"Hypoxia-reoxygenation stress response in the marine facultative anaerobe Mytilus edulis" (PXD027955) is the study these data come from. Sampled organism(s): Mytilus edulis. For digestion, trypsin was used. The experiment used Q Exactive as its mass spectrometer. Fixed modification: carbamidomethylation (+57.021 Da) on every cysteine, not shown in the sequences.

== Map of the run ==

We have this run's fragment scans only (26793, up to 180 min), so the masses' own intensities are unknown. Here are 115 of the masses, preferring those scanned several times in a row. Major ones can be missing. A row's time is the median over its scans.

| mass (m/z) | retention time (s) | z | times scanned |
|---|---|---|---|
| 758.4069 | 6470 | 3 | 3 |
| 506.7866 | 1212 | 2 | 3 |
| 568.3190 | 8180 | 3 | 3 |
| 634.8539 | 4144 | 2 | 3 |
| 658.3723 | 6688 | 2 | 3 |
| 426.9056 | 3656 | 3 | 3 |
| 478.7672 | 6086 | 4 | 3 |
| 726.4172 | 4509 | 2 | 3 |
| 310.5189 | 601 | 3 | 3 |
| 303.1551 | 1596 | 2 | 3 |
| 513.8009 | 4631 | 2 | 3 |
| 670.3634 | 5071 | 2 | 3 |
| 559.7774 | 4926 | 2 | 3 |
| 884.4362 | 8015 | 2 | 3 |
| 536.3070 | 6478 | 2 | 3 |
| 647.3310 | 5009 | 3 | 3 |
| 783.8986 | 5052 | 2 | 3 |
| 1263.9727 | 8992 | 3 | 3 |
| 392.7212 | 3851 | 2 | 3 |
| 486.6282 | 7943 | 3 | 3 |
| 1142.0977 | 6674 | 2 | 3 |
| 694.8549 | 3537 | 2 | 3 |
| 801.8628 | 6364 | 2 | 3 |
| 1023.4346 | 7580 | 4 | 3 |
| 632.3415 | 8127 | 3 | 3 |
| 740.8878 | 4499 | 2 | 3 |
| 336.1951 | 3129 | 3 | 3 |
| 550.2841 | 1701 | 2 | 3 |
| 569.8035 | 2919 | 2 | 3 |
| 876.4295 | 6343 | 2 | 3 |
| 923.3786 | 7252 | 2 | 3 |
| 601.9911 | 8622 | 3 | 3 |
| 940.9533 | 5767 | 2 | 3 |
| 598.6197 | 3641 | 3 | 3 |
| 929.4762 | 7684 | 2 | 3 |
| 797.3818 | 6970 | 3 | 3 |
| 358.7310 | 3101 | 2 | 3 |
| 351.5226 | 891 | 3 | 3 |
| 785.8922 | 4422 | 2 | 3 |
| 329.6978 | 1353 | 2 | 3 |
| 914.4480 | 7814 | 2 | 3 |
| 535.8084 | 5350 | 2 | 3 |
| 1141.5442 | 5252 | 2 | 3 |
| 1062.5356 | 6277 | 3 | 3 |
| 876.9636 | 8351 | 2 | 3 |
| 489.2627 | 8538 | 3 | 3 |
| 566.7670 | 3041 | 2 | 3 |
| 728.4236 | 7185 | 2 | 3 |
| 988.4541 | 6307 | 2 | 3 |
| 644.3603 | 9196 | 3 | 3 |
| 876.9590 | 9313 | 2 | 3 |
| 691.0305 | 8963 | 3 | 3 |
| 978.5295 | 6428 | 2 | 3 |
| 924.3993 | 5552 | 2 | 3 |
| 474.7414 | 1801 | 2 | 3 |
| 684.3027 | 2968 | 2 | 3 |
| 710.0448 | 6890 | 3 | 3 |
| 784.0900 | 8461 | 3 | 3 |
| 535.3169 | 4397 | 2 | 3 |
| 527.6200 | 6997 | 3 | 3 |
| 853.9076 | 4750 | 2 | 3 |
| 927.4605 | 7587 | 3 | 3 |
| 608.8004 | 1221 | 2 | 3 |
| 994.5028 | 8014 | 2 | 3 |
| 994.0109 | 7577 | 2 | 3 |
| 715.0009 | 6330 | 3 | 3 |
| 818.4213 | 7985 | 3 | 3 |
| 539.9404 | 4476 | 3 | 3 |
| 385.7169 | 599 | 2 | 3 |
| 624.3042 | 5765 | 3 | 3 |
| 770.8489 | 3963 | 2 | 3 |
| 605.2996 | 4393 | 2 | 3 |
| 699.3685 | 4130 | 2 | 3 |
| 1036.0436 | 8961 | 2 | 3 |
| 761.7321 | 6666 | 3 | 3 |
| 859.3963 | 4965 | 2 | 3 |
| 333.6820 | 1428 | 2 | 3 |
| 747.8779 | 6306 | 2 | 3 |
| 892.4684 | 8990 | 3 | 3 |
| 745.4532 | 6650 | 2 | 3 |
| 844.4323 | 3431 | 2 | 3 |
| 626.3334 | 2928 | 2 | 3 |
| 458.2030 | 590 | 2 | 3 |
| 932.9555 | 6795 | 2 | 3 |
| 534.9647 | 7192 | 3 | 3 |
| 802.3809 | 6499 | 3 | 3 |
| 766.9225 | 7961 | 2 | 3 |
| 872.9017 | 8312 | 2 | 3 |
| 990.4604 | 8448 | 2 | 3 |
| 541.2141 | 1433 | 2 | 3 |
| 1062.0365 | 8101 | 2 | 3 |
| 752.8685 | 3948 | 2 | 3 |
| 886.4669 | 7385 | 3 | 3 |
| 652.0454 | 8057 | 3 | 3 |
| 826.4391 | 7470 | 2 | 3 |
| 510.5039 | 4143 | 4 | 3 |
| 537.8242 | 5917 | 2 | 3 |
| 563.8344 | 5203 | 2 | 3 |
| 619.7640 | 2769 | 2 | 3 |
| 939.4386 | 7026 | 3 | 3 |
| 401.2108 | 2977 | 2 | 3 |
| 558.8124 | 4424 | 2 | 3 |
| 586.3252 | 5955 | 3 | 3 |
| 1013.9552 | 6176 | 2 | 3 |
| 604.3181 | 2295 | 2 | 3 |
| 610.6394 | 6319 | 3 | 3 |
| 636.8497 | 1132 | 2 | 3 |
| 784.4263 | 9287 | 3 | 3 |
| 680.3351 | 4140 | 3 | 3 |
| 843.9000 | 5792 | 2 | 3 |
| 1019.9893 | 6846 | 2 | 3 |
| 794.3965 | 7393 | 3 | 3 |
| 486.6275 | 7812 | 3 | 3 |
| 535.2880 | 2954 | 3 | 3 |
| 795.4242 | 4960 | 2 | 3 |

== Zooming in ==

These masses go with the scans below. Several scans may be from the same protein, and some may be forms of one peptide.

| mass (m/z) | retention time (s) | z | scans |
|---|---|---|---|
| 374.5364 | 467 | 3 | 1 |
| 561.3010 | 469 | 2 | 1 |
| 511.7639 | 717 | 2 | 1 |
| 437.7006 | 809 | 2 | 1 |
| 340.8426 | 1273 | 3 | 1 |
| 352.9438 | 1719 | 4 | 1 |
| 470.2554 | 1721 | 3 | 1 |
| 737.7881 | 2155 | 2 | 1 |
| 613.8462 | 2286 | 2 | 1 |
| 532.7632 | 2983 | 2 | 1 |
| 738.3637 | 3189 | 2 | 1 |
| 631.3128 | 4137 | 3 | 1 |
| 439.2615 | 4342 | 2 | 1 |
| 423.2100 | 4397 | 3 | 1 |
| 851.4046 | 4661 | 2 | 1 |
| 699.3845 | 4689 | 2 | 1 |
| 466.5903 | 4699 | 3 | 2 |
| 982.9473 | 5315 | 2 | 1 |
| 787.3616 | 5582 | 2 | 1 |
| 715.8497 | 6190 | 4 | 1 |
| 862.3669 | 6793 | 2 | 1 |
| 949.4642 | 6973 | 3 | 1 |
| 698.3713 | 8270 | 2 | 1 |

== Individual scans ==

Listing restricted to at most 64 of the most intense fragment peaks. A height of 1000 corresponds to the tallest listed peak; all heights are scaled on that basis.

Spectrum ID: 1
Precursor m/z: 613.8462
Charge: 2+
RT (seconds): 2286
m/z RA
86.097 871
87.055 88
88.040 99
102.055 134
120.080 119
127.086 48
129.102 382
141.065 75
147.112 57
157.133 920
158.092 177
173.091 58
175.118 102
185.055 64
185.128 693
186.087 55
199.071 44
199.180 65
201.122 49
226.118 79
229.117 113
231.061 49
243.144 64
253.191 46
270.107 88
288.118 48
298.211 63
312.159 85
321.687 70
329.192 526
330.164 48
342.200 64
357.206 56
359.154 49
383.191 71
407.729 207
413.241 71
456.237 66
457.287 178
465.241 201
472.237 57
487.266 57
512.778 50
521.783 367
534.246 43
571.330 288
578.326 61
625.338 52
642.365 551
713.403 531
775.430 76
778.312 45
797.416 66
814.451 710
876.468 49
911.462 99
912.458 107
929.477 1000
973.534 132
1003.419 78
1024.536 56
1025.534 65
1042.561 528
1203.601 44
Explained peaks: no ion series assigned
Possible identities: none found

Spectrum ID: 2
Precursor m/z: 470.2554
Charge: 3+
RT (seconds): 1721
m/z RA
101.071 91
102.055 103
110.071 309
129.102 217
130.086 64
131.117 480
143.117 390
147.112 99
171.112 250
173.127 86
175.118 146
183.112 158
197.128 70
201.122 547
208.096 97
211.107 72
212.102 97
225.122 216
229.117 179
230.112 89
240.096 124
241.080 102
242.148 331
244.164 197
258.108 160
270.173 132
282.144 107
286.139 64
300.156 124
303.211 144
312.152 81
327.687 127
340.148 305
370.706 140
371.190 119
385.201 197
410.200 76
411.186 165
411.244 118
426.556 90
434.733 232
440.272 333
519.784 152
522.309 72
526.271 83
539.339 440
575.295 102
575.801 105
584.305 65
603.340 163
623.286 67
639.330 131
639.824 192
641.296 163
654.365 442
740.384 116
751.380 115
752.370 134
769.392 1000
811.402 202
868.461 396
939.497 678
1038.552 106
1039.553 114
Explained peaks:
m/z 147.11: y1 +K
m/z 303.21: y2 +R
m/z 440.27: y3 +H
m/z 539.34: y4 +V
m/z 270.17: y4++
m/z 654.37: y5 +D
m/z 327.69: y5++
m/z 769.39: y6 +D
m/z 385.20: y6++
m/z 868.46: y7 +V
m/z 434.73: y7++
m/z 939.50: y8 +A
m/z 519.78: y9++ +V
m/z 584.31: y10++ +E
m/z 242.15: b2 +IQ
m/z 371.19: b3 +E
m/z 129.10: y1-H2O
m/z 130.09: y1-NH3
m/z 522.31: y4-NH3
m/z 751.38: y6-H2O
m/z 752.37: y6-NH3
m/z 575.30: y10-H2O++
m/z 639.33: y11-H2O++
m/z 639.82: y11-NH3++
m/z 225.12: b2-NH3
m/z 143.12: internal VA-CO
m/z 171.11: internal VA
m/z 201.12: internal EV-CO
m/z 211.11: internal EV-H2O
m/z 229.12: internal EV
m/z 230.11: internal QE-CO
m/z 240.10: internal QE-H2O
m/z 258.11: internal QE
m/z 282.14: internal EVA-H2O
m/z 286.14: internal AVD
m/z 300.16: internal EVA
m/z 101.07: immonium Q
m/z 102.06: immonium E
m/z 110.07: immonium H
m/z 575.80: y10-H2O++ 13C
Possible identities: {"IQEVAVDDVHRK": "99%"}

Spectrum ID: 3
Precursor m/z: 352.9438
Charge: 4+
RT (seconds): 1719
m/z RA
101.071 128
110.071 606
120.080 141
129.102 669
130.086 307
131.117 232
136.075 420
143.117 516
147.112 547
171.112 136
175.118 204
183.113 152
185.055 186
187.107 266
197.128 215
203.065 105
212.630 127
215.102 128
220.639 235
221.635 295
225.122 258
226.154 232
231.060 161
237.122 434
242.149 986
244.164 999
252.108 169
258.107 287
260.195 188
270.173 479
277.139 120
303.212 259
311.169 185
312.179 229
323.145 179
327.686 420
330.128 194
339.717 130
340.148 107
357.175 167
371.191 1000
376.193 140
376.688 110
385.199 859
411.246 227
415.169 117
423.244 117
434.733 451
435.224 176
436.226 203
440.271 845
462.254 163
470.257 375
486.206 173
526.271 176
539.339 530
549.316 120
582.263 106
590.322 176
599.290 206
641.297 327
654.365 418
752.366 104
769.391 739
Same neutral mass as scan 2, in a different charge state and at about the same time. Recurring here: scan 2's y3, y4, y4++, y5, y5++, y6, y6++ and y7++.
Explained peaks:
m/z 147.11: y1 +K
m/z 303.21: y2 +R
m/z 440.27: y3 +H
m/z 220.64: y3++
m/z 539.34: y4 +V
m/z 270.17: y4++
m/z 654.37: y5 +D
m/z 327.69: y5++
m/z 769.39: y6 +D
m/z 385.20: y6++
m/z 434.73: y7++ +V
m/z 242.15: b2 +IQ
m/z 371.19: b3 +E
m/z 470.26: b4 +V
m/z 129.10: y1-H2O
m/z 130.09: y1-NH3
m/z 423.24: y3-NH3
m/z 752.37: y6-NH3
m/z 376.19: y6-H2O++
m/z 376.69: y6-NH3++
m/z 225.12: b2-NH3
m/z 143.12: internal VA-CO
m/z 171.11: internal VA
m/z 187.11: internal VD-CO
m/z 203.07: internal DD-CO
m/z 215.10: internal VD
m/z 231.06: internal DD
m/z 258.11: internal QE
m/z 330.13: internal VDD
m/z 357.18: internal QEV
m/z 101.07: immonium Q
m/z 110.07: immonium H
Possible identities: {"IQEVAVDDVHRK": "99%"}

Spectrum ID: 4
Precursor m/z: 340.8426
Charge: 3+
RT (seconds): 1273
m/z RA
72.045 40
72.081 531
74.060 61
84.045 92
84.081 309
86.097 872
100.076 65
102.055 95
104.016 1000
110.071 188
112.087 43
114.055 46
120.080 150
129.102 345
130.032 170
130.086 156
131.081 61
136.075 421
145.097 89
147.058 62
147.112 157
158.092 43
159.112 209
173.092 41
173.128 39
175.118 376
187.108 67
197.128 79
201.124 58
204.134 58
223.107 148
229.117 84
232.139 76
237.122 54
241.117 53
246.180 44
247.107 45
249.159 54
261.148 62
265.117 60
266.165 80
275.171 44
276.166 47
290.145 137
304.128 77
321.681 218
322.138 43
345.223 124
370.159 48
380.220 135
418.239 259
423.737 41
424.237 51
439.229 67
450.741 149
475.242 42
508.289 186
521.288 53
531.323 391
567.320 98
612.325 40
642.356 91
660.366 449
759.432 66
Explained peaks:
m/z 147.11: y1 +K
m/z 74.06: y1++
m/z 531.32: y4 +DRL
m/z 266.17: y4++
m/z 660.37: y5 +E
m/z 759.43: y6 +V
m/z 380.22: y6++
m/z 129.10: y1-H2O
m/z 130.09: y1-NH3
m/z 642.36: y5-H2O
m/z 321.68: y5-H2O++
m/z 72.08: immonium V
m/z 84.05: immonium E-H2O
m/z 84.08: immonium K-NH3
m/z 86.10: immonium L/I
m/z 102.06: immonium E
m/z 112.09: immonium R-NH3
Possible identities: {"M(+15.99)NVEDRLK": "99%"}

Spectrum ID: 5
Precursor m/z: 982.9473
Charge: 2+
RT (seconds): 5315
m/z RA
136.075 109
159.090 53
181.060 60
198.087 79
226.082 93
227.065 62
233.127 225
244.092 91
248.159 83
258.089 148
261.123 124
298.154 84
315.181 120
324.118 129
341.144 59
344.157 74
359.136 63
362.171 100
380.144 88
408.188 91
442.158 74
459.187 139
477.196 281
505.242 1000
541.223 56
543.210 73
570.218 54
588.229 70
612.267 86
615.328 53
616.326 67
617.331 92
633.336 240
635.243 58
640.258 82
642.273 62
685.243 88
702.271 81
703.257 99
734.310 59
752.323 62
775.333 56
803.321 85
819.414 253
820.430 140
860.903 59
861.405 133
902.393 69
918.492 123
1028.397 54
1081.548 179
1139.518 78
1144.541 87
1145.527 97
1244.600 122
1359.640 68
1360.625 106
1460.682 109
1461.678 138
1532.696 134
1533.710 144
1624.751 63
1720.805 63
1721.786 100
Explained peaks:
m/z 248.16: y2 +TK
m/z 408.19: y3 +C
m/z 505.24: y4 +P
m/z 633.34: y5 +K
m/z 819.41: y6 +W
m/z 1081.55: y8 +YV
m/z 1244.60: y9 +Y
m/z 1359.64: y10 +D
m/z 1460.68: y11 +T
m/z 1720.81: y13 +PY
m/z 860.90: y13++
m/z 244.09: b2 +QD
m/z 341.14: b3 +P
m/z 615.33: y5-H2O
m/z 226.08: b2-H2O
m/z 227.07: b2-NH3
m/z 324.12: b3-NH3
m/z 588.23: b5-NH3
m/z 702.27: b6-H2O
m/z 703.26: b6-NH3
m/z 1028.40: b8-H2O
m/z 233.13: internal PY-CO
m/z 258.09: internal PC
m/z 261.12: internal PY
m/z 315.18: internal WK
m/z 344.16: internal PYT-H2O
m/z 359.14: internal PCT
m/z 362.17: internal PYT
m/z 380.14: internal YTD
m/z 442.16: internal DYY
m/z 477.20: internal DPYT
m/z 541.22: internal DYYV
m/z 543.21: internal YTDY
m/z 640.26: internal PYTDY
m/z 803.32: internal PYTDYY
m/z 136.08: immonium Y
m/z 159.09: immonium W
m/z 616.33: y5-H2O 13C
m/z 861.41: y13++ 13C
m/z 1461.68: y11 13C
Possible identities: {"QDPYTDYYVWKPCTK as its M+1 isotope": "99%"}

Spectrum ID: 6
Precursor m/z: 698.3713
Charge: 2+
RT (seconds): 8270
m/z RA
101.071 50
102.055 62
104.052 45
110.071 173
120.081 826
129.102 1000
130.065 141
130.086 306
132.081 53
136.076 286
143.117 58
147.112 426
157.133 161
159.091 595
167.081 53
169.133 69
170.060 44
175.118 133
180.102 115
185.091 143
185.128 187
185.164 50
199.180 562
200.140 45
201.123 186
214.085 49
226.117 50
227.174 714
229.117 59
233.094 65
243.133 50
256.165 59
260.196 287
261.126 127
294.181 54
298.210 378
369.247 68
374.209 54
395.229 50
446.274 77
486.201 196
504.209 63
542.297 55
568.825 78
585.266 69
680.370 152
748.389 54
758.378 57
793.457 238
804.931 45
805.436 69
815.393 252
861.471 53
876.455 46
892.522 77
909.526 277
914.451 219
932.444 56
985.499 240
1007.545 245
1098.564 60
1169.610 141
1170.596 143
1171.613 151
Explained peaks:
m/z 147.11: y1 +K
m/z 260.20: y2 +L
m/z 446.27: y3 +W
m/z 680.37: y5 +SF
m/z 793.46: y6 +L
m/z 892.52: y7 +V
m/z 1007.55: y8 +D
m/z 504.21: b4
m/z 129.10: y1-H2O
m/z 130.09: y1-NH3
m/z 486.20: b4-H2O
m/z 585.27: b5-H2O
m/z 932.44: b8-H2O
m/z 102.06: a1
m/z 233.09: a2
m/z 104.05: immonium M
m/z 120.08: immonium F
m/z 159.09: immonium W
Possible identities: {"EMKDVLSFWLK": "99%"}
Probable second peptide in the scan: LLAIAVGTDFTFK, charge 2, m/z 698.40; its peaks: b2 227.17, y2 294.18, b3 298.21, y3 395.23, y4 542.30, y7 815.39, y8 914.45, y9 985.50, y11 1169.61

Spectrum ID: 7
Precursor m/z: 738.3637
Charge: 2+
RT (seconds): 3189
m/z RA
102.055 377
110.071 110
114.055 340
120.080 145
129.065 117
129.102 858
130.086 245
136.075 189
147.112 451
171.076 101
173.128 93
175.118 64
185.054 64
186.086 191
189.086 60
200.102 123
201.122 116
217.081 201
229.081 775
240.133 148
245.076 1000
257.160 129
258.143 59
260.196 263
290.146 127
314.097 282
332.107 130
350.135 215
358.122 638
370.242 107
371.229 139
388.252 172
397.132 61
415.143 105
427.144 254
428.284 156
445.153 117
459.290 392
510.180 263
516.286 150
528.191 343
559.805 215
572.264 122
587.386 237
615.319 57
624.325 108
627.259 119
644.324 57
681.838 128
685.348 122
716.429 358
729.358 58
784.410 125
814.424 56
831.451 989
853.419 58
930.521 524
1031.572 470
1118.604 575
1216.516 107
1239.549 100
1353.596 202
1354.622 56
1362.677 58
Explained peaks:
m/z 147.11: y1 +K
m/z 260.20: y2 +L
m/z 388.25: y3 +Q
m/z 459.29: y4 +A
m/z 587.39: y5 +K
m/z 716.43: y6 +E
m/z 831.45: y7 +D
m/z 930.52: y8 +V
m/z 1031.57: y9 +T
m/z 516.29: y9++
m/z 1118.60: y10 +S
m/z 559.81: y10++
m/z 624.33: y11++ +E
m/z 1362.68: y12 +D
m/z 681.84: y12++
m/z 114.06: b1 +(+42.01)-A
m/z 229.08: b2 +D
m/z 358.12: b3 +E
m/z 445.15: b4 +S
m/z 1216.52: b11
m/z 129.10: y1-H2O
m/z 130.09: y1-NH3
m/z 370.24: y3-H2O
m/z 371.23: y3-NH3
m/z 814.42: y7-NH3
m/z 615.32: y11-H2O++
m/z 427.14: b4-H2O
m/z 528.19: b5-H2O
m/z 627.26: b6-H2O
m/z 729.36: precursor-H2O++
m/z 171.08: internal ST-H2O
m/z 173.13: internal TV-CO
m/z 189.09: internal ST
m/z 200.10: internal AQ
m/z 201.12: internal TV
m/z 217.08: internal ES
m/z 240.13: internal EK-H2O
m/z 245.08: internal DE
m/z 258.14: internal EK
m/z 314.10: internal DES-H2O
m/z 332.11: internal DES
m/z 102.06: immonium E
Possible identities: {"(+42.01)-ADESTVDEKAQLK": "99%"}

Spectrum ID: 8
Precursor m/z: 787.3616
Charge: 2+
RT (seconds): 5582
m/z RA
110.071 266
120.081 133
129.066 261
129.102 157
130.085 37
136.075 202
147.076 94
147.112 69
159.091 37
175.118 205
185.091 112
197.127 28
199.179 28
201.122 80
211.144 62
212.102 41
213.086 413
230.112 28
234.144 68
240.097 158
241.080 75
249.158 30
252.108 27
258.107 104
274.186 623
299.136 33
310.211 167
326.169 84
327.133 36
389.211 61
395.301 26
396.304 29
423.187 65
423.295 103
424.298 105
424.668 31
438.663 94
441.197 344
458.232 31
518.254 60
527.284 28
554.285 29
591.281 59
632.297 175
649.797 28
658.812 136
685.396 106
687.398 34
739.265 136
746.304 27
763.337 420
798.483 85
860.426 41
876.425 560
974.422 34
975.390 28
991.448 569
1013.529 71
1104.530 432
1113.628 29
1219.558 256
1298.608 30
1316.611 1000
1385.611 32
Explained peaks:
m/z 175.12: y1 +R
m/z 274.19: y2 +V
m/z 389.21: y3 +D
m/z 518.25: y4 +E
m/z 632.30: y5 +N
m/z 763.34: y6 +M
m/z 876.43: y7 +L
m/z 991.45: y8 +D
m/z 1104.53: y9 +L
m/z 1219.56: y10 +D
m/z 1316.61: y11 +P
m/z 658.81: y11++
m/z 258.11: b2 +EQ
m/z 746.30: y6-NH3
m/z 974.42: y8-NH3
m/z 1298.61: y11-H2O
m/z 649.80: y11-H2O++
m/z 240.10: b2-H2O
m/z 241.08: b2-NH3
m/z 230.11: a2
m/z 185.09: internal PD-CO
m/z 213.09: internal PD
m/z 326.17: internal PDL
m/z 441.20: internal PDLD
Possible identities: {"EQPDLDLMNEDVR": "99%"}

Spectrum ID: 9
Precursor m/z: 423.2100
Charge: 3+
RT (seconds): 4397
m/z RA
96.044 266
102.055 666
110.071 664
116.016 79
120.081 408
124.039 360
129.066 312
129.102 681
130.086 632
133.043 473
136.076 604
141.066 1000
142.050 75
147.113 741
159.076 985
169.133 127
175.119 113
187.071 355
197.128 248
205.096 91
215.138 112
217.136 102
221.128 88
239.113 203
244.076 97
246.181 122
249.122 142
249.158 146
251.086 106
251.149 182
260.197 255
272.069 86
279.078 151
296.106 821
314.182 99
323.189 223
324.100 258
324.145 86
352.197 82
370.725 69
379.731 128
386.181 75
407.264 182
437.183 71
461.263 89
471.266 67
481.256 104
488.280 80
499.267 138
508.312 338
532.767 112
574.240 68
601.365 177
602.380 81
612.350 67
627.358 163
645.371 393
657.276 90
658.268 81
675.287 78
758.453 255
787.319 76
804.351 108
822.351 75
Explained peaks:
m/z 147.11: y1 +K
m/z 260.20: y2 +L
m/z 407.26: y3 +F
m/z 508.31: y4 +T
m/z 645.37: y5 +H
m/z 323.19: y5++
m/z 758.45: y6 +L
m/z 379.73: y6++
m/z 461.26: y7++ +Y
m/z 187.07: b2 +GE
m/z 129.10: y1-H2O
m/z 130.09: y1-NH3
m/z 627.36: y5-H2O
m/z 314.18: y5-H2O++
m/z 370.73: y6-H2O++
m/z 532.77: y8-NH3++
m/z 159.08: a2
m/z 221.13: internal TF-CO
m/z 239.11: internal HT
m/z 249.12: internal TF
m/z 251.15: internal LH
m/z 296.11: internal CY-CO
m/z 324.10: internal CY
m/z 352.20: internal LHT
m/z 386.18: internal HTF
m/z 437.18: internal CYL
m/z 499.27: internal LHTF
m/z 574.24: internal CYLH
m/z 102.06: immonium E
m/z 110.07: immonium H
m/z 120.08: immonium F
m/z 133.04: immonium C(cam)
m/z 136.08: immonium Y
Possible identities: {"GECYLHTFLK": "99%"}

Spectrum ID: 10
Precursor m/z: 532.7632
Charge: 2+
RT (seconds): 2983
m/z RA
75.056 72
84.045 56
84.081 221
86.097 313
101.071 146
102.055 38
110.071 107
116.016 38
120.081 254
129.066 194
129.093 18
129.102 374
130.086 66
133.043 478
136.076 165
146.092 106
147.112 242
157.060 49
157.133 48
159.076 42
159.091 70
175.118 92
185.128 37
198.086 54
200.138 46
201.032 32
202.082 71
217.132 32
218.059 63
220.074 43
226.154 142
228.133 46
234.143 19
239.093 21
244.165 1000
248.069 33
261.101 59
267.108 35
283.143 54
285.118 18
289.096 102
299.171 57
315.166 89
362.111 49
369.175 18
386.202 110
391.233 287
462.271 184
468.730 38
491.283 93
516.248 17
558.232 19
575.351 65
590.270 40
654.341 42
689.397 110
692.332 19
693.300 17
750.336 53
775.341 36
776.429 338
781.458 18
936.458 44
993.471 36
Explained peaks:
m/z 147.11: y1 +K
m/z 244.17: y2 +P
m/z 391.23: y3 +F
m/z 462.27: y4 +A
m/z 575.35: y5 +I
m/z 689.40: y6 +N
m/z 776.43: y7 +S
m/z 936.46: y8 +C
m/z 468.73: y8++
m/z 993.47: y9 +G
m/z 129.07: b2 +AG
m/z 289.10: b3 +C
m/z 129.10: y1-H2O
m/z 130.09: y1-NH3
m/z 226.15: y2-H2O
m/z 101.07: a2
m/z 261.10: a3
m/z 157.13: internal IA-CO
m/z 185.13: internal IA
m/z 200.14: internal NI-CO
m/z 202.08: internal SN
m/z 218.06: internal GC
m/z 220.07: internal CS-CO
m/z 228.13: internal NI
m/z 248.07: internal CS
m/z 299.17: internal NIA
m/z 315.17: internal SNI
m/z 362.11: internal CSN
m/z 386.20: internal SNIA
m/z 84.08: immonium K-NH3
m/z 86.10: immonium L/I
m/z 120.08: immonium F
m/z 133.04: immonium C(cam)
Possible identities: {"AGCSNIAFPK": "99%"}

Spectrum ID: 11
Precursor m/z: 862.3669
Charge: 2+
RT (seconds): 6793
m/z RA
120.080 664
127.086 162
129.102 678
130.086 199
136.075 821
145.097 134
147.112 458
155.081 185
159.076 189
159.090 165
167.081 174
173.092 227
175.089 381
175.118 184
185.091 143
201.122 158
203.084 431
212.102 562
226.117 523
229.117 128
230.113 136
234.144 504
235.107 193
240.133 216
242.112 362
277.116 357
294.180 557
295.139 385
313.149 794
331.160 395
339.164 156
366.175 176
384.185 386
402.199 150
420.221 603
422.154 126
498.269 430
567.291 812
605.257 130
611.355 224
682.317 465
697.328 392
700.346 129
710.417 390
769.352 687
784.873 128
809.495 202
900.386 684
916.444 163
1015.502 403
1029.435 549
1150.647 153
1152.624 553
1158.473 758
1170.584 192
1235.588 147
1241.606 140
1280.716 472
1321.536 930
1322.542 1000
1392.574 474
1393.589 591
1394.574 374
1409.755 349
Explained peaks: no ion series assigned
Possible identities: unassigned
Several fragments fit a peptide of similar m/z: AMIEKDEVVVIGFFK, charge 2, m/z 862.97; its peaks: y1 147.11, b2 203.08, y2 294.18, y4 498.27, y5 611.36, y7 809.50, b8 916.44, y10 1152.62

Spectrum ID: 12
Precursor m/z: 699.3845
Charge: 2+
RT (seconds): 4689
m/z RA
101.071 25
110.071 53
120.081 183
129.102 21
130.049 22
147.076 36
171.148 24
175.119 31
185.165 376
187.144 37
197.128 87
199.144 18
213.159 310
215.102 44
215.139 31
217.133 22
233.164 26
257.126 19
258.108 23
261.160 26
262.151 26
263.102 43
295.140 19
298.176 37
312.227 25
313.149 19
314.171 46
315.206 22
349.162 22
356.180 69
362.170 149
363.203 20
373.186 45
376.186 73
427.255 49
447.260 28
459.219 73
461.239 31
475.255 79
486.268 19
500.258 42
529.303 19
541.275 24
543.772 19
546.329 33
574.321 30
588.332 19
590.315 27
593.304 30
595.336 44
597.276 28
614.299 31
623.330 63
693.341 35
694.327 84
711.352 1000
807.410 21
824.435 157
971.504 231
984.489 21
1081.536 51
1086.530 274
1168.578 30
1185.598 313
Explained peaks:
m/z 175.12: y1 +R
m/z 262.15: y2 +S
m/z 500.26: y4 +HT
m/z 614.30: y5 +N
m/z 711.35: y6 +P
m/z 356.18: y6++
m/z 824.44: y7 +I
m/z 971.50: y8 +F
m/z 1086.53: y9 +D
m/z 543.77: y9++
m/z 1185.60: y10 +V
m/z 593.30: y10++
m/z 213.16: b2 +LV
m/z 312.23: b3 +V
m/z 427.26: b4 +D
m/z 574.32: b5 +F
m/z 597.28: y5-NH3
m/z 693.34: y6-H2O
m/z 694.33: y6-NH3
m/z 807.41: y7-NH3
m/z 1168.58: y10-NH3
m/z 185.17: a2
m/z 546.33: a5
m/z 171.15: internal VV-CO
m/z 199.14: internal VV
m/z 215.10: internal VD
m/z 233.16: internal FI-CO
m/z 261.16: internal FI
m/z 263.10: internal DF
m/z 314.17: internal VVD
m/z 349.16: internal PNH
m/z 362.17: internal VDF
m/z 376.19: internal DFI
m/z 461.24: internal VVDF
m/z 475.26: internal VDFI
m/z 110.07: immonium H
m/z 120.08: immonium F
Possible identities: {"LVVDFIPNHTSR": "90%"}

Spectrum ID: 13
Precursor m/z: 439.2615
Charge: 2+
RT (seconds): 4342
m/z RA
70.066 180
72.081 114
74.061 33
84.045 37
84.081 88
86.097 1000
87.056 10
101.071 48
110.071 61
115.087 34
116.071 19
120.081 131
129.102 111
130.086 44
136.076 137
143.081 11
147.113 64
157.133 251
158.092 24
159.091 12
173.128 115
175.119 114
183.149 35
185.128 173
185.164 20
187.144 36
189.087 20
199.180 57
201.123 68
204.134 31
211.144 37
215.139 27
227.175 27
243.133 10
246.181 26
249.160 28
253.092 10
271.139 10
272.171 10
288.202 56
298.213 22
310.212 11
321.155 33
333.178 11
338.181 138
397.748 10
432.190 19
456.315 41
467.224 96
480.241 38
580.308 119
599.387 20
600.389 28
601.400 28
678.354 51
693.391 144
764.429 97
Explained peaks:
m/z 175.12: y1 +R
m/z 338.18: y2 +Y
m/z 467.22: y3 +E
m/z 580.31: y4 +I
m/z 693.39: y5 +L
m/z 764.43: y6 +A
m/z 185.13: b2 +LA
m/z 298.21: b3 +L
m/z 158.09: y1-NH3
m/z 321.16: y2-NH3
m/z 157.13: a2
m/z 199.18: internal LI-CO
m/z 215.14: internal IE-CO
m/z 227.18: internal LI
m/z 243.13: internal IE
m/z 84.05: immonium E-H2O
m/z 86.10: immonium L/I
m/z 136.08: immonium Y
Possible identities: {"LALIEYR": "99%"}

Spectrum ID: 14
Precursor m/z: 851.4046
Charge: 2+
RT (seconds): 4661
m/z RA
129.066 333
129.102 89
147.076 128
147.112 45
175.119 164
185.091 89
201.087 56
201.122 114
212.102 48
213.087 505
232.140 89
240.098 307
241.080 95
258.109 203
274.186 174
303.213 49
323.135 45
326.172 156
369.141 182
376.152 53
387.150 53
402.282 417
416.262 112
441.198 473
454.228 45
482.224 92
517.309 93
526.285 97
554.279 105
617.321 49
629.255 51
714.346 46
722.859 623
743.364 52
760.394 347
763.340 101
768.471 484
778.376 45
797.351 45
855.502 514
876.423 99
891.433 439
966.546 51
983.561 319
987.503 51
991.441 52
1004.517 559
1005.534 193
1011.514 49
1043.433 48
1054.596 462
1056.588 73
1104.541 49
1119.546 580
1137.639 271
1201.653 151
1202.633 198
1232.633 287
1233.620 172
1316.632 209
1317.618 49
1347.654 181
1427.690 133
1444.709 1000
Relative to scan 8, the neutral mass is about 128.09 Da heavier. Recurring here: that scan's b2. Shifted by that mass: that scan's y1 to 303.21 (y2 here), y2 to 402.28 (y3 here), y3 to 517.31 (y4 here), y5 to 760.39 (y6 here), y6 to 891.43 (y7 here).
Explained peaks:
m/z 147.11: y1 +K
m/z 303.21: y2 +R
m/z 402.28: y3 +V
m/z 517.31: y4 +D
m/z 760.39: y6 +NE
m/z 891.43: y7 +M
m/z 1004.52: y8 +L
m/z 1119.55: y9 +D
m/z 1232.63: y10 +L
m/z 1347.65: y11 +D
m/z 1444.71: y12 +P
m/z 722.86: y12++
m/z 258.11: b2 +EQ
m/z 129.10: y1-H2O
m/z 743.36: y6-NH3
m/z 1427.69: y12-NH3
m/z 714.35: y12-NH3++
m/z 778.38: y13-NH3++
m/z 240.10: b2-H2O
m/z 241.08: b2-NH3
m/z 185.09: internal PD-CO
m/z 213.09: internal PD
m/z 326.17: internal PDL
m/z 441.20: internal PDLD
m/z 454.23: internal QPDL
m/z 554.28: internal PDLDL
Possible identities: {"EQPDLDLMNEDVRK": "90%"}
Probable second peptide in the scan: EAADIM(+15.99)AQSPAAIQLR, charge 2, m/z 850.94; its peaks: y1 175.12, b2 201.09, b4 387.15, y3 416.26, y7 768.47, y8 855.50, y9 983.56, y10 1054.60

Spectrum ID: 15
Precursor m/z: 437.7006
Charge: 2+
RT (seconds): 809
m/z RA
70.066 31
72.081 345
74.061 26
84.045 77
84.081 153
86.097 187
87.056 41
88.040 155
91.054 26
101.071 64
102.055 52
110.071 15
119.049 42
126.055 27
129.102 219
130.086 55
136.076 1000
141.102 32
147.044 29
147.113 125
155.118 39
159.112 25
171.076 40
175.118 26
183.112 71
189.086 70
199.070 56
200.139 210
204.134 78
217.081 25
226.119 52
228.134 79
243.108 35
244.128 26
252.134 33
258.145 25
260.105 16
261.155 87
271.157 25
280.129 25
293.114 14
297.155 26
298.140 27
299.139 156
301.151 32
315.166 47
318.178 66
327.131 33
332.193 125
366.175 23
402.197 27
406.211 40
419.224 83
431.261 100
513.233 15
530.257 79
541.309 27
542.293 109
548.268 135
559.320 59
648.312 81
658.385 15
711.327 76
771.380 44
Explained peaks:
m/z 147.11: y1 +K
m/z 204.13: y2 +G
m/z 318.18: y3 +N
m/z 419.22: y4 +T
m/z 548.27: y5 +E
m/z 711.33: y6 +Y
m/z 327.13: b2 +YY
m/z 129.10: y1-H2O
m/z 130.09: y1-NH3
m/z 301.15: y3-NH3
m/z 402.20: y4-NH3
m/z 530.26: y5-H2O
m/z 299.14: a2
m/z 74.06: immonium T
m/z 84.05: immonium E-H2O
m/z 84.08: immonium K-NH3
m/z 87.06: immonium N
m/z 102.06: immonium E
m/z 136.08: immonium Y
Possible identities: {"YYETNGK": "99%"}

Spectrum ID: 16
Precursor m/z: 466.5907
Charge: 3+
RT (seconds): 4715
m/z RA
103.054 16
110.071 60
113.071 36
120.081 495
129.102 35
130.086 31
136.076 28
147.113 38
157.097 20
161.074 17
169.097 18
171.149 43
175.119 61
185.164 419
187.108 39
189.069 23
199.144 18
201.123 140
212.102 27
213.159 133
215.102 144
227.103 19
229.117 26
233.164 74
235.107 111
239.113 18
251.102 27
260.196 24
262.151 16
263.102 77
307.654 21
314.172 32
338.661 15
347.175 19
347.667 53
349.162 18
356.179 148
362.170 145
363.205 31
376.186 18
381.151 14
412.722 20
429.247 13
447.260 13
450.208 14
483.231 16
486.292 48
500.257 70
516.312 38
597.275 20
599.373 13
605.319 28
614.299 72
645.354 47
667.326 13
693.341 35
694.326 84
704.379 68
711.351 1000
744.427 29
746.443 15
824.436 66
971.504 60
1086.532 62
Same neutral mass as scan 12, in a different charge state and at about the same time. Shared peaks include that scan's y2, y4, y5, y6, y6++, y7, y8 and y9.
Explained peaks:
m/z 175.12: y1 +R
m/z 262.15: y2 +S
m/z 500.26: y4 +HT
m/z 614.30: y5 +N
m/z 307.65: y5++
m/z 711.35: y6 +P
m/z 356.18: y6++
m/z 824.44: y7 +I
m/z 412.72: y7++
m/z 971.50: y8 +F
m/z 1086.53: y9 +D
m/z 213.16: b2 +LV
m/z 483.23: y4-NH3
m/z 597.28: y5-NH3
m/z 693.34: y6-H2O
m/z 694.33: y6-NH3
m/z 347.18: y6-H2O++
m/z 347.67: y6-NH3++
m/z 185.16: a2
m/z 171.15: internal VV-CO
m/z 187.11: internal VD-CO
m/z 199.14: internal VV
m/z 212.10: internal PN
m/z 215.10: internal VD
m/z 235.11: internal DF-CO
m/z 239.11: internal HT
m/z 263.10: internal DF
m/z 314.17: internal VVD
m/z 349.16: internal PNH
m/z 362.17: internal VDF
m/z 376.19: internal DFI
m/z 450.21: internal PNHT
m/z 110.07: immonium H
m/z 120.08: immonium F
Possible identities: {"LVVDFIPNHTSR": "99%"}

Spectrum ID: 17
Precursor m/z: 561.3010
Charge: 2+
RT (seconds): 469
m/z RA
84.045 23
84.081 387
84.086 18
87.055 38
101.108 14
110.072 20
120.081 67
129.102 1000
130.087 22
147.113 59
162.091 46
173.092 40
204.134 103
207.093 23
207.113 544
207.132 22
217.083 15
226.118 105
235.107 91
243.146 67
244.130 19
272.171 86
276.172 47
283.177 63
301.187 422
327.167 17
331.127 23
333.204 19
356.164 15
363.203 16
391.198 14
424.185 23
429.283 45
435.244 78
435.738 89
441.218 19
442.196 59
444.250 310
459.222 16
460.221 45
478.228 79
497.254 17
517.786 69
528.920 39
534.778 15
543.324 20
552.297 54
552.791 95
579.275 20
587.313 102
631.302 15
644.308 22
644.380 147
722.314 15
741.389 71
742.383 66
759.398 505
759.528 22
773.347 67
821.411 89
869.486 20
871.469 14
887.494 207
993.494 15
Explained peaks:
m/z 147.11: y1 +K
m/z 204.13: y2 +G
m/z 301.19: y3 +P
m/z 429.28: y4 +K
m/z 543.32: y5 +N
m/z 644.38: y6 +T
m/z 759.40: y7 +D
m/z 887.49: y8 +K
m/z 444.25: y8++
m/z 517.79: y9++ +F
m/z 235.11: b2 +SF
m/z 363.20: b3 +K
m/z 478.23: b4 +D
m/z 579.28: b5 +T
m/z 821.41: b7 +NK
m/z 129.10: y1-H2O
m/z 130.09: y1-NH3
m/z 283.18: y3-H2O
m/z 741.39: y7-H2O
m/z 869.49: y8-H2O
m/z 435.24: y8-H2O++
m/z 435.74: y8-NH3++
m/z 460.22: b4-H2O
m/z 207.11: a2
m/z 552.30: precursor-H2O++
m/z 552.79: precursor-NH3++
m/z 217.08: internal DT
m/z 243.15: internal NK
m/z 244.13: internal KD
m/z 276.17: internal FK
m/z 331.13: internal DTN
m/z 391.20: internal FKD
m/z 459.22: internal KDTN
m/z 84.08: immonium K-NH3
m/z 87.06: immonium N
m/z 101.11: immonium K
m/z 120.08: immonium F
Possible identities: {"SFKDTNKPGK": "99%"}

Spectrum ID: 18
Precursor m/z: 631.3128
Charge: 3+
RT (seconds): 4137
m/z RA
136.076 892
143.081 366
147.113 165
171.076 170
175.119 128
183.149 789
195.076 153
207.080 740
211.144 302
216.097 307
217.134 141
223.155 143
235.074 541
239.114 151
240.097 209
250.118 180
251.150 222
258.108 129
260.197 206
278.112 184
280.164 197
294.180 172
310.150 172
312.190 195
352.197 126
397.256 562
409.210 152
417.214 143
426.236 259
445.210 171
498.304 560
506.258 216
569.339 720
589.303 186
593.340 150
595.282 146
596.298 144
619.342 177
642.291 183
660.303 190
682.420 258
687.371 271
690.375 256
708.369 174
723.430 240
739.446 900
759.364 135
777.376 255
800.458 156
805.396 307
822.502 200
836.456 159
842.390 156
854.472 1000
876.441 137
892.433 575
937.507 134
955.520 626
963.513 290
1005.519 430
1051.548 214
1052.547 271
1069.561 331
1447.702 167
Explained peaks:
m/z 147.11: y1 +K
m/z 260.20: y2 +L
m/z 397.26: y3 +H
m/z 498.30: y4 +T
m/z 569.34: y5 +A
m/z 682.42: y6 +L
m/z 739.45: y7 +G
m/z 854.47: y8 +N(+0.98)
m/z 955.52: y9 +T
m/z 1069.56: y10 +N
m/z 235.07: b2 +M(+15.99)S
m/z 445.21: b4 +PI
m/z 660.30: b6 +TN
m/z 836.46: y8-H2O
m/z 937.51: y9-H2O
m/z 1051.55: y10-H2O
m/z 171.08: b2-CH4SO
m/z 642.29: b6-H2O
m/z 759.36: b7-CH4SO
m/z 207.08: a2
m/z 417.21: a4
m/z 183.15: internal PI-CO
m/z 211.14: internal PI
m/z 216.10: internal TN
m/z 223.16: internal HL-CO
m/z 239.11: internal TH
m/z 250.12: internal NY-CO
m/z 251.15: internal HL
m/z 278.11: internal NY
m/z 294.18: internal PIT-H2O
m/z 310.15: internal ATH
m/z 312.19: internal PIT
m/z 352.20: internal THL
m/z 426.24: internal PITN
m/z 136.08: immonium Y
m/z 1052.55: y10-H2O 13C
Possible identities: {"M(+15.99)SPITNYNTN(+0.98)GLATHLK": "99%"}

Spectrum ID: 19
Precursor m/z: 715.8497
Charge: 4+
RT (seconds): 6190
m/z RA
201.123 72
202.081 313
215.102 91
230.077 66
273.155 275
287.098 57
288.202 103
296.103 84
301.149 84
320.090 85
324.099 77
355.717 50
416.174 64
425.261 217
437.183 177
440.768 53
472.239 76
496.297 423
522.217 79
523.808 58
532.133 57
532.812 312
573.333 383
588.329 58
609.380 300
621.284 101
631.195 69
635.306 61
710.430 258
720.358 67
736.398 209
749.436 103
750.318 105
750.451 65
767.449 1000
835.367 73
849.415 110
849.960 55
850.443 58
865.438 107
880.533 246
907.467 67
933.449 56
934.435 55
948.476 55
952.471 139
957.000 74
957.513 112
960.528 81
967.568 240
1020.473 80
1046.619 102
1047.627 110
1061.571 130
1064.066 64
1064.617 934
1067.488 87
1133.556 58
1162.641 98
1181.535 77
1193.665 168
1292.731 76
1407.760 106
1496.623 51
Explained peaks:
m/z 288.20: y2 +IR
m/z 425.26: y3 +H
m/z 496.30: y4 +A
m/z 609.38: y5 +L
m/z 710.43: y6 +T
m/z 355.72: y6++
m/z 767.45: y7 +G
m/z 880.53: y8 +L
m/z 440.77: y8++
m/z 967.57: y9 +S
m/z 1064.62: y10 +P
m/z 532.81: y10++
m/z 1193.67: y11 +E
m/z 1292.73: y12 +V
m/z 1407.76: y13 +D
m/z 849.96: y15++ +YK
m/z 907.47: y16++ +D
m/z 957.00: y17++ +V
m/z 202.08: b3 +SGG
m/z 301.15: b4 +V
m/z 416.17: b5 +D
m/z 749.44: y7-H2O
m/z 523.81: y10-H2O++
m/z 588.33: y11-H2O++
m/z 273.16: a4
m/z 201.12: internal SL
m/z 215.10: internal VD
m/z 230.08: internal DN
m/z 287.10: internal DNG
m/z 320.09: internal GM(+15.99)D
m/z 472.24: internal KDVE
m/z 522.22: internal DYKD
Possible identities: {"SGGVDNGM(+15.99)DVVDYKDVEPSLGTLAHIR": "99%"}

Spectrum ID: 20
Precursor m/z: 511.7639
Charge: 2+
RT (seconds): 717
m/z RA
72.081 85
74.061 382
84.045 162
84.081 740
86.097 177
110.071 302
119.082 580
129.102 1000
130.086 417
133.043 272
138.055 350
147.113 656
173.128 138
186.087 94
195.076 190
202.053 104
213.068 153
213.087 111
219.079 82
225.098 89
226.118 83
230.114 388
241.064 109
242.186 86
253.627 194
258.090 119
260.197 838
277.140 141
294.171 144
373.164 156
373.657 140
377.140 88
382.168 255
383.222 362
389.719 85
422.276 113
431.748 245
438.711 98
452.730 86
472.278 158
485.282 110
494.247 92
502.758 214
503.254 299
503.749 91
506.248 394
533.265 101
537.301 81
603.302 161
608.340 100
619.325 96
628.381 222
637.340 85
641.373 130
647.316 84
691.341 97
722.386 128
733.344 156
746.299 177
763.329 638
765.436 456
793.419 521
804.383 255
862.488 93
Explained peaks:
m/z 147.11: y1 +K
m/z 260.20: y2 +L
m/z 472.28: y4 +PD
m/z 628.38: y5 +R
m/z 765.44: y6 +H
m/z 383.22: y6++
m/z 862.49: y7 +P
m/z 431.75: y7++
m/z 258.09: b2 +CP
m/z 763.33: b6
m/z 382.17: b6++
m/z 438.71: b7++ +L
m/z 129.10: y1-H2O
m/z 130.09: y1-NH3
m/z 242.19: y2-H2O
m/z 377.14: b3-H2O
m/z 746.30: b6-NH3
m/z 373.16: b6-H2O++
m/z 373.66: b6-NH3++
m/z 133.04: a1
m/z 502.76: precursor-H2O++
m/z 503.25: precursor-NH3++
m/z 213.09: internal PD
m/z 506.25: internal HRPD
m/z 603.30: internal PHRPD
m/z 84.08: immonium K-NH3
m/z 86.10: immonium L/I
m/z 110.07: immonium H
Possible identities: {"CPHRPDLK": "99%"}

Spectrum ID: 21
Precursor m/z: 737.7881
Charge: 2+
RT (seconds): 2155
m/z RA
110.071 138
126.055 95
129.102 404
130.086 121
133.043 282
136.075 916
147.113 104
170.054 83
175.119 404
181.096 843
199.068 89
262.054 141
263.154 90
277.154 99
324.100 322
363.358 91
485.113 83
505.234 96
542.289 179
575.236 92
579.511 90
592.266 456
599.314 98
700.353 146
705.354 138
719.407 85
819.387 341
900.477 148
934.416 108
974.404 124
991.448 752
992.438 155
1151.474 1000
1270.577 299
Explained peaks:
m/z 175.12: y1 +R
m/z 505.23: y4 +NTD
m/z 592.27: y5 +S
m/z 705.35: y6 +L
m/z 819.39: y7 +N
m/z 934.42: y8 +D
m/z 991.45: y9 +G
m/z 1151.47: y10 +C
m/z 324.10: b2 +YC
m/z 575.24: y5-NH3
m/z 974.40: y9-NH3
m/z 133.04: immonium C(cam)
m/z 136.08: immonium Y
Possible identities: {"YCCGDNLSNTDR": "99%"}

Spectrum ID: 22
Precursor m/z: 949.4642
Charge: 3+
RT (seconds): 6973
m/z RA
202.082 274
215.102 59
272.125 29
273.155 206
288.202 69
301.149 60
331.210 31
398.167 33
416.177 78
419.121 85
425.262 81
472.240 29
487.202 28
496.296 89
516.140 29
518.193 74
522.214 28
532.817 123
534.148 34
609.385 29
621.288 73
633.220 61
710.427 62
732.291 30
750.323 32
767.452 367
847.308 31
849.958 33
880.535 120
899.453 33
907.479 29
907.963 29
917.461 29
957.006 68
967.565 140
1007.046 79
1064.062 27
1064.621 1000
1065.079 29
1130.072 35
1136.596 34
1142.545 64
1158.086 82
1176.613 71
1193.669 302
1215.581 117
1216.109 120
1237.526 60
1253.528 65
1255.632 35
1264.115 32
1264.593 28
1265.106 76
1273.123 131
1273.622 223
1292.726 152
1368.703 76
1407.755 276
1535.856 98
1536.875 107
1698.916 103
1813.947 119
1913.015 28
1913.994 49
Explained peaks:
m/z 288.20: y2 +IR
m/z 425.26: y3 +H
m/z 496.30: y4 +A
m/z 609.39: y5 +L
m/z 710.43: y6 +T
m/z 767.45: y7 +G
m/z 880.54: y8 +L
m/z 967.57: y9 +S
m/z 1064.62: y10 +P
m/z 532.82: y10++
m/z 1193.67: y11 +E
m/z 1292.73: y12 +V
m/z 1407.76: y13 +D
m/z 1535.86: y14 +K
m/z 1698.92: y15 +Y
m/z 849.96: y15++
m/z 1813.95: y16 +D
m/z 907.48: y16++
m/z 1913.02: y17 +V
m/z 957.01: y17++
m/z 1064.06: y19++ +DV
m/z 1158.09: y21++ +GM
m/z 1215.58: y22++ +N(+0.98)
m/z 1273.12: y23++ +D
m/z 202.08: b3 +SGG
m/z 301.15: b4 +V
m/z 416.18: b5 +D
m/z 1264.12: y23-H2O++
m/z 1264.59: y23-NH3++
m/z 398.17: b5-H2O
m/z 273.16: a4
m/z 215.10: internal VD
m/z 272.13: internal GVD
m/z 419.12: internal DN(+0.98)GM
m/z 472.24: internal KDVE
m/z 1273.62: y23++ 13C
Possible identities: {"SGGVDN(+0.98)GMDVVDYKDVEPSLGTLAHIR as its M+1 isotope": "90%"}

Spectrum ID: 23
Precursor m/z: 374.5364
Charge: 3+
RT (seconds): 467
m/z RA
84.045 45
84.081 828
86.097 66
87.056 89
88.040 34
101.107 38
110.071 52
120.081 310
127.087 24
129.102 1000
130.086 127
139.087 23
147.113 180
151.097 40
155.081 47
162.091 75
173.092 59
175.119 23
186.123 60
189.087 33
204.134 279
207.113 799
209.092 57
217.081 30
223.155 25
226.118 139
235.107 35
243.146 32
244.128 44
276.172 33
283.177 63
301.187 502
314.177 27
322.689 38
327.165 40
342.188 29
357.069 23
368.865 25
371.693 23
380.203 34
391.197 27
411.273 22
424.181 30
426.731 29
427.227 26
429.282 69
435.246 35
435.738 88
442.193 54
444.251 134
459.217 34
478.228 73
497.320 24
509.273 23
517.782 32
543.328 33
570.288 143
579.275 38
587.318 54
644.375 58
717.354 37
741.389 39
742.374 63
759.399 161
Same neutral mass as scan 17, in a different charge state and at about the same time. The peaks in common include scan 17's y2, y3, y4, y5, y6, y7, y8++ and y9++.
Explained peaks:
m/z 147.11: y1 +K
m/z 204.13: y2 +G
m/z 301.19: y3 +P
m/z 151.10: y3++
m/z 429.28: y4 +K
m/z 543.33: y5 +N
m/z 644.38: y6 +T
m/z 322.69: y6++
m/z 759.40: y7 +D
m/z 380.20: y7++
m/z 444.25: y8++ +K
m/z 517.78: y9++ +F
m/z 235.11: b2 +SF
m/z 478.23: b4 +KD
m/z 579.28: b5 +T
m/z 129.10: y1-H2O
m/z 130.09: y1-NH3
m/z 186.12: y2-H2O
m/z 283.18: y3-H2O
m/z 411.27: y4-H2O
m/z 314.18: y6-NH3++
m/z 741.39: y7-H2O
m/z 742.37: y7-NH3
m/z 371.69: y7-NH3++
m/z 435.25: y8-H2O++
m/z 435.74: y8-NH3++
m/z 509.27: y9-NH3++
m/z 207.11: a2
m/z 368.87: precursor-NH3+++
m/z 127.09: internal PG-CO
m/z 155.08: internal PG
m/z 189.09: internal DT-CO
m/z 217.08: internal DT
m/z 243.15: internal NK
m/z 244.13: internal KD
m/z 276.17: internal FK
m/z 391.20: internal FKD
m/z 459.22: internal KDTN
m/z 84.08: immonium K-NH3
m/z 87.06: immonium N
m/z 88.04: immonium D
m/z 101.11: immonium K
m/z 120.08: immonium F
Possible identities: {"SFKDTNKPGK": "99%"}

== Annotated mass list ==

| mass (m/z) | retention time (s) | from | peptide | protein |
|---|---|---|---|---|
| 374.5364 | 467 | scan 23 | SFKDTNKPGK | SLC3A1 (A0A8S3TWK2) |
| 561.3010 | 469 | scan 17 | SFKDTNKPGK | SLC3A1 (A0A8S3TWK2) |
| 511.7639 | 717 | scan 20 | CPHRPDLK | SLC3A1 (A0A8S3TWK2) |
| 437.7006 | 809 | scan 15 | YYETNGK | SLC3A1 (A0A8S3TWK2) |
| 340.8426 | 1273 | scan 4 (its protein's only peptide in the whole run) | M(+15.99)NVEDRLK | MSH6 (A0A8S3TCT8) (rests on one peptide) |
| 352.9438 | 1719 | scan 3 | IQEVAVDDVHRK | SLC3A1 (A0A8S3TWK2) |
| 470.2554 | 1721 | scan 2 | IQEVAVDDVHRK | SLC3A1 (A0A8S3TWK2) |
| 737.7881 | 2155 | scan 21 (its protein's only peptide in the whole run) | YCCGDNLSNTDR | Uncharacterized protein C6orf106,Uncharacterized protein C6orf106 homolog (A0A8S3T9S9) (rests on one peptide) |
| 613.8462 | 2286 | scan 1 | unknown | - |
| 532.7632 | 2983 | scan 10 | AGCSNIAFPK | Sodium/glucose cotransporter 4 (A0A8S3QBX6) |
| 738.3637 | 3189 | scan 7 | (+42.01)-ADESTVDEKAQLK | SLC3A1 (A0A8S3TWK2) |
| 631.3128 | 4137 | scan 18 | M(+15.99)SPITNYNTN(+0.98)GLATHLK | SLC3A1 (A0A8S3TWK2) |
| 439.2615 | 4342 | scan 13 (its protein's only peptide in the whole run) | LALIEYR | VWFA domain-containing protein (A0A8S3V5T3) (rests on one peptide) |
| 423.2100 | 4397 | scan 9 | GECYLHTFLK | SLC3A1 (A0A8S3TWK2) |
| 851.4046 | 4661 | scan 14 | EQPDLDLMNEDVRK | SLC3A1 (A0A8S3TWK2) |
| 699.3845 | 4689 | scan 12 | LVVDFIPNHTSR | SLC3A1 (A0A8S3TWK2) |
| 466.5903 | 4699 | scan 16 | LVVDFIPNHTSR | SLC3A1 (A0A8S3TWK2) |
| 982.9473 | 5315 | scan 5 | QDPYTDYYVWKPCTK as its M+1 isotope | SLC3A1 (A0A8S3TWK2) |
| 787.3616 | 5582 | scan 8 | EQPDLDLMNEDVR | SLC3A1 (A0A8S3TWK2) |
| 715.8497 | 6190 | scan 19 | SGGVDNGM(+15.99)DVVDYKDVEPSLGTLAHIR | SLC3A1 (A0A8S3TWK2) |
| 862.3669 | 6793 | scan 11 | unknown | - |
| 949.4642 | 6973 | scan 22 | SGGVDN(+0.98)GMDVVDYKDVEPSLGTLAHIR as its M+1 isotope | SLC3A1 (A0A8S3TWK2) |
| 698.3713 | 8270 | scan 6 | EMKDVLSFWLK | SLC3A1 (A0A8S3TWK2) |

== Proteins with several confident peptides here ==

- Scans 2, 3, 5, 6, 7, 8, 9, 12, 14, 15, 16, 17, 18, 19, 20, 22 and 23: 13 peptides of SLC3A1 (MEDL_48134, A0A8S3TWK2). These scans cover residues 2-14, 107-114, 128-137, 175-201, 213-224, 236-250, 274-308, 413-419, 427-443 and 446-457 of its 678 residues.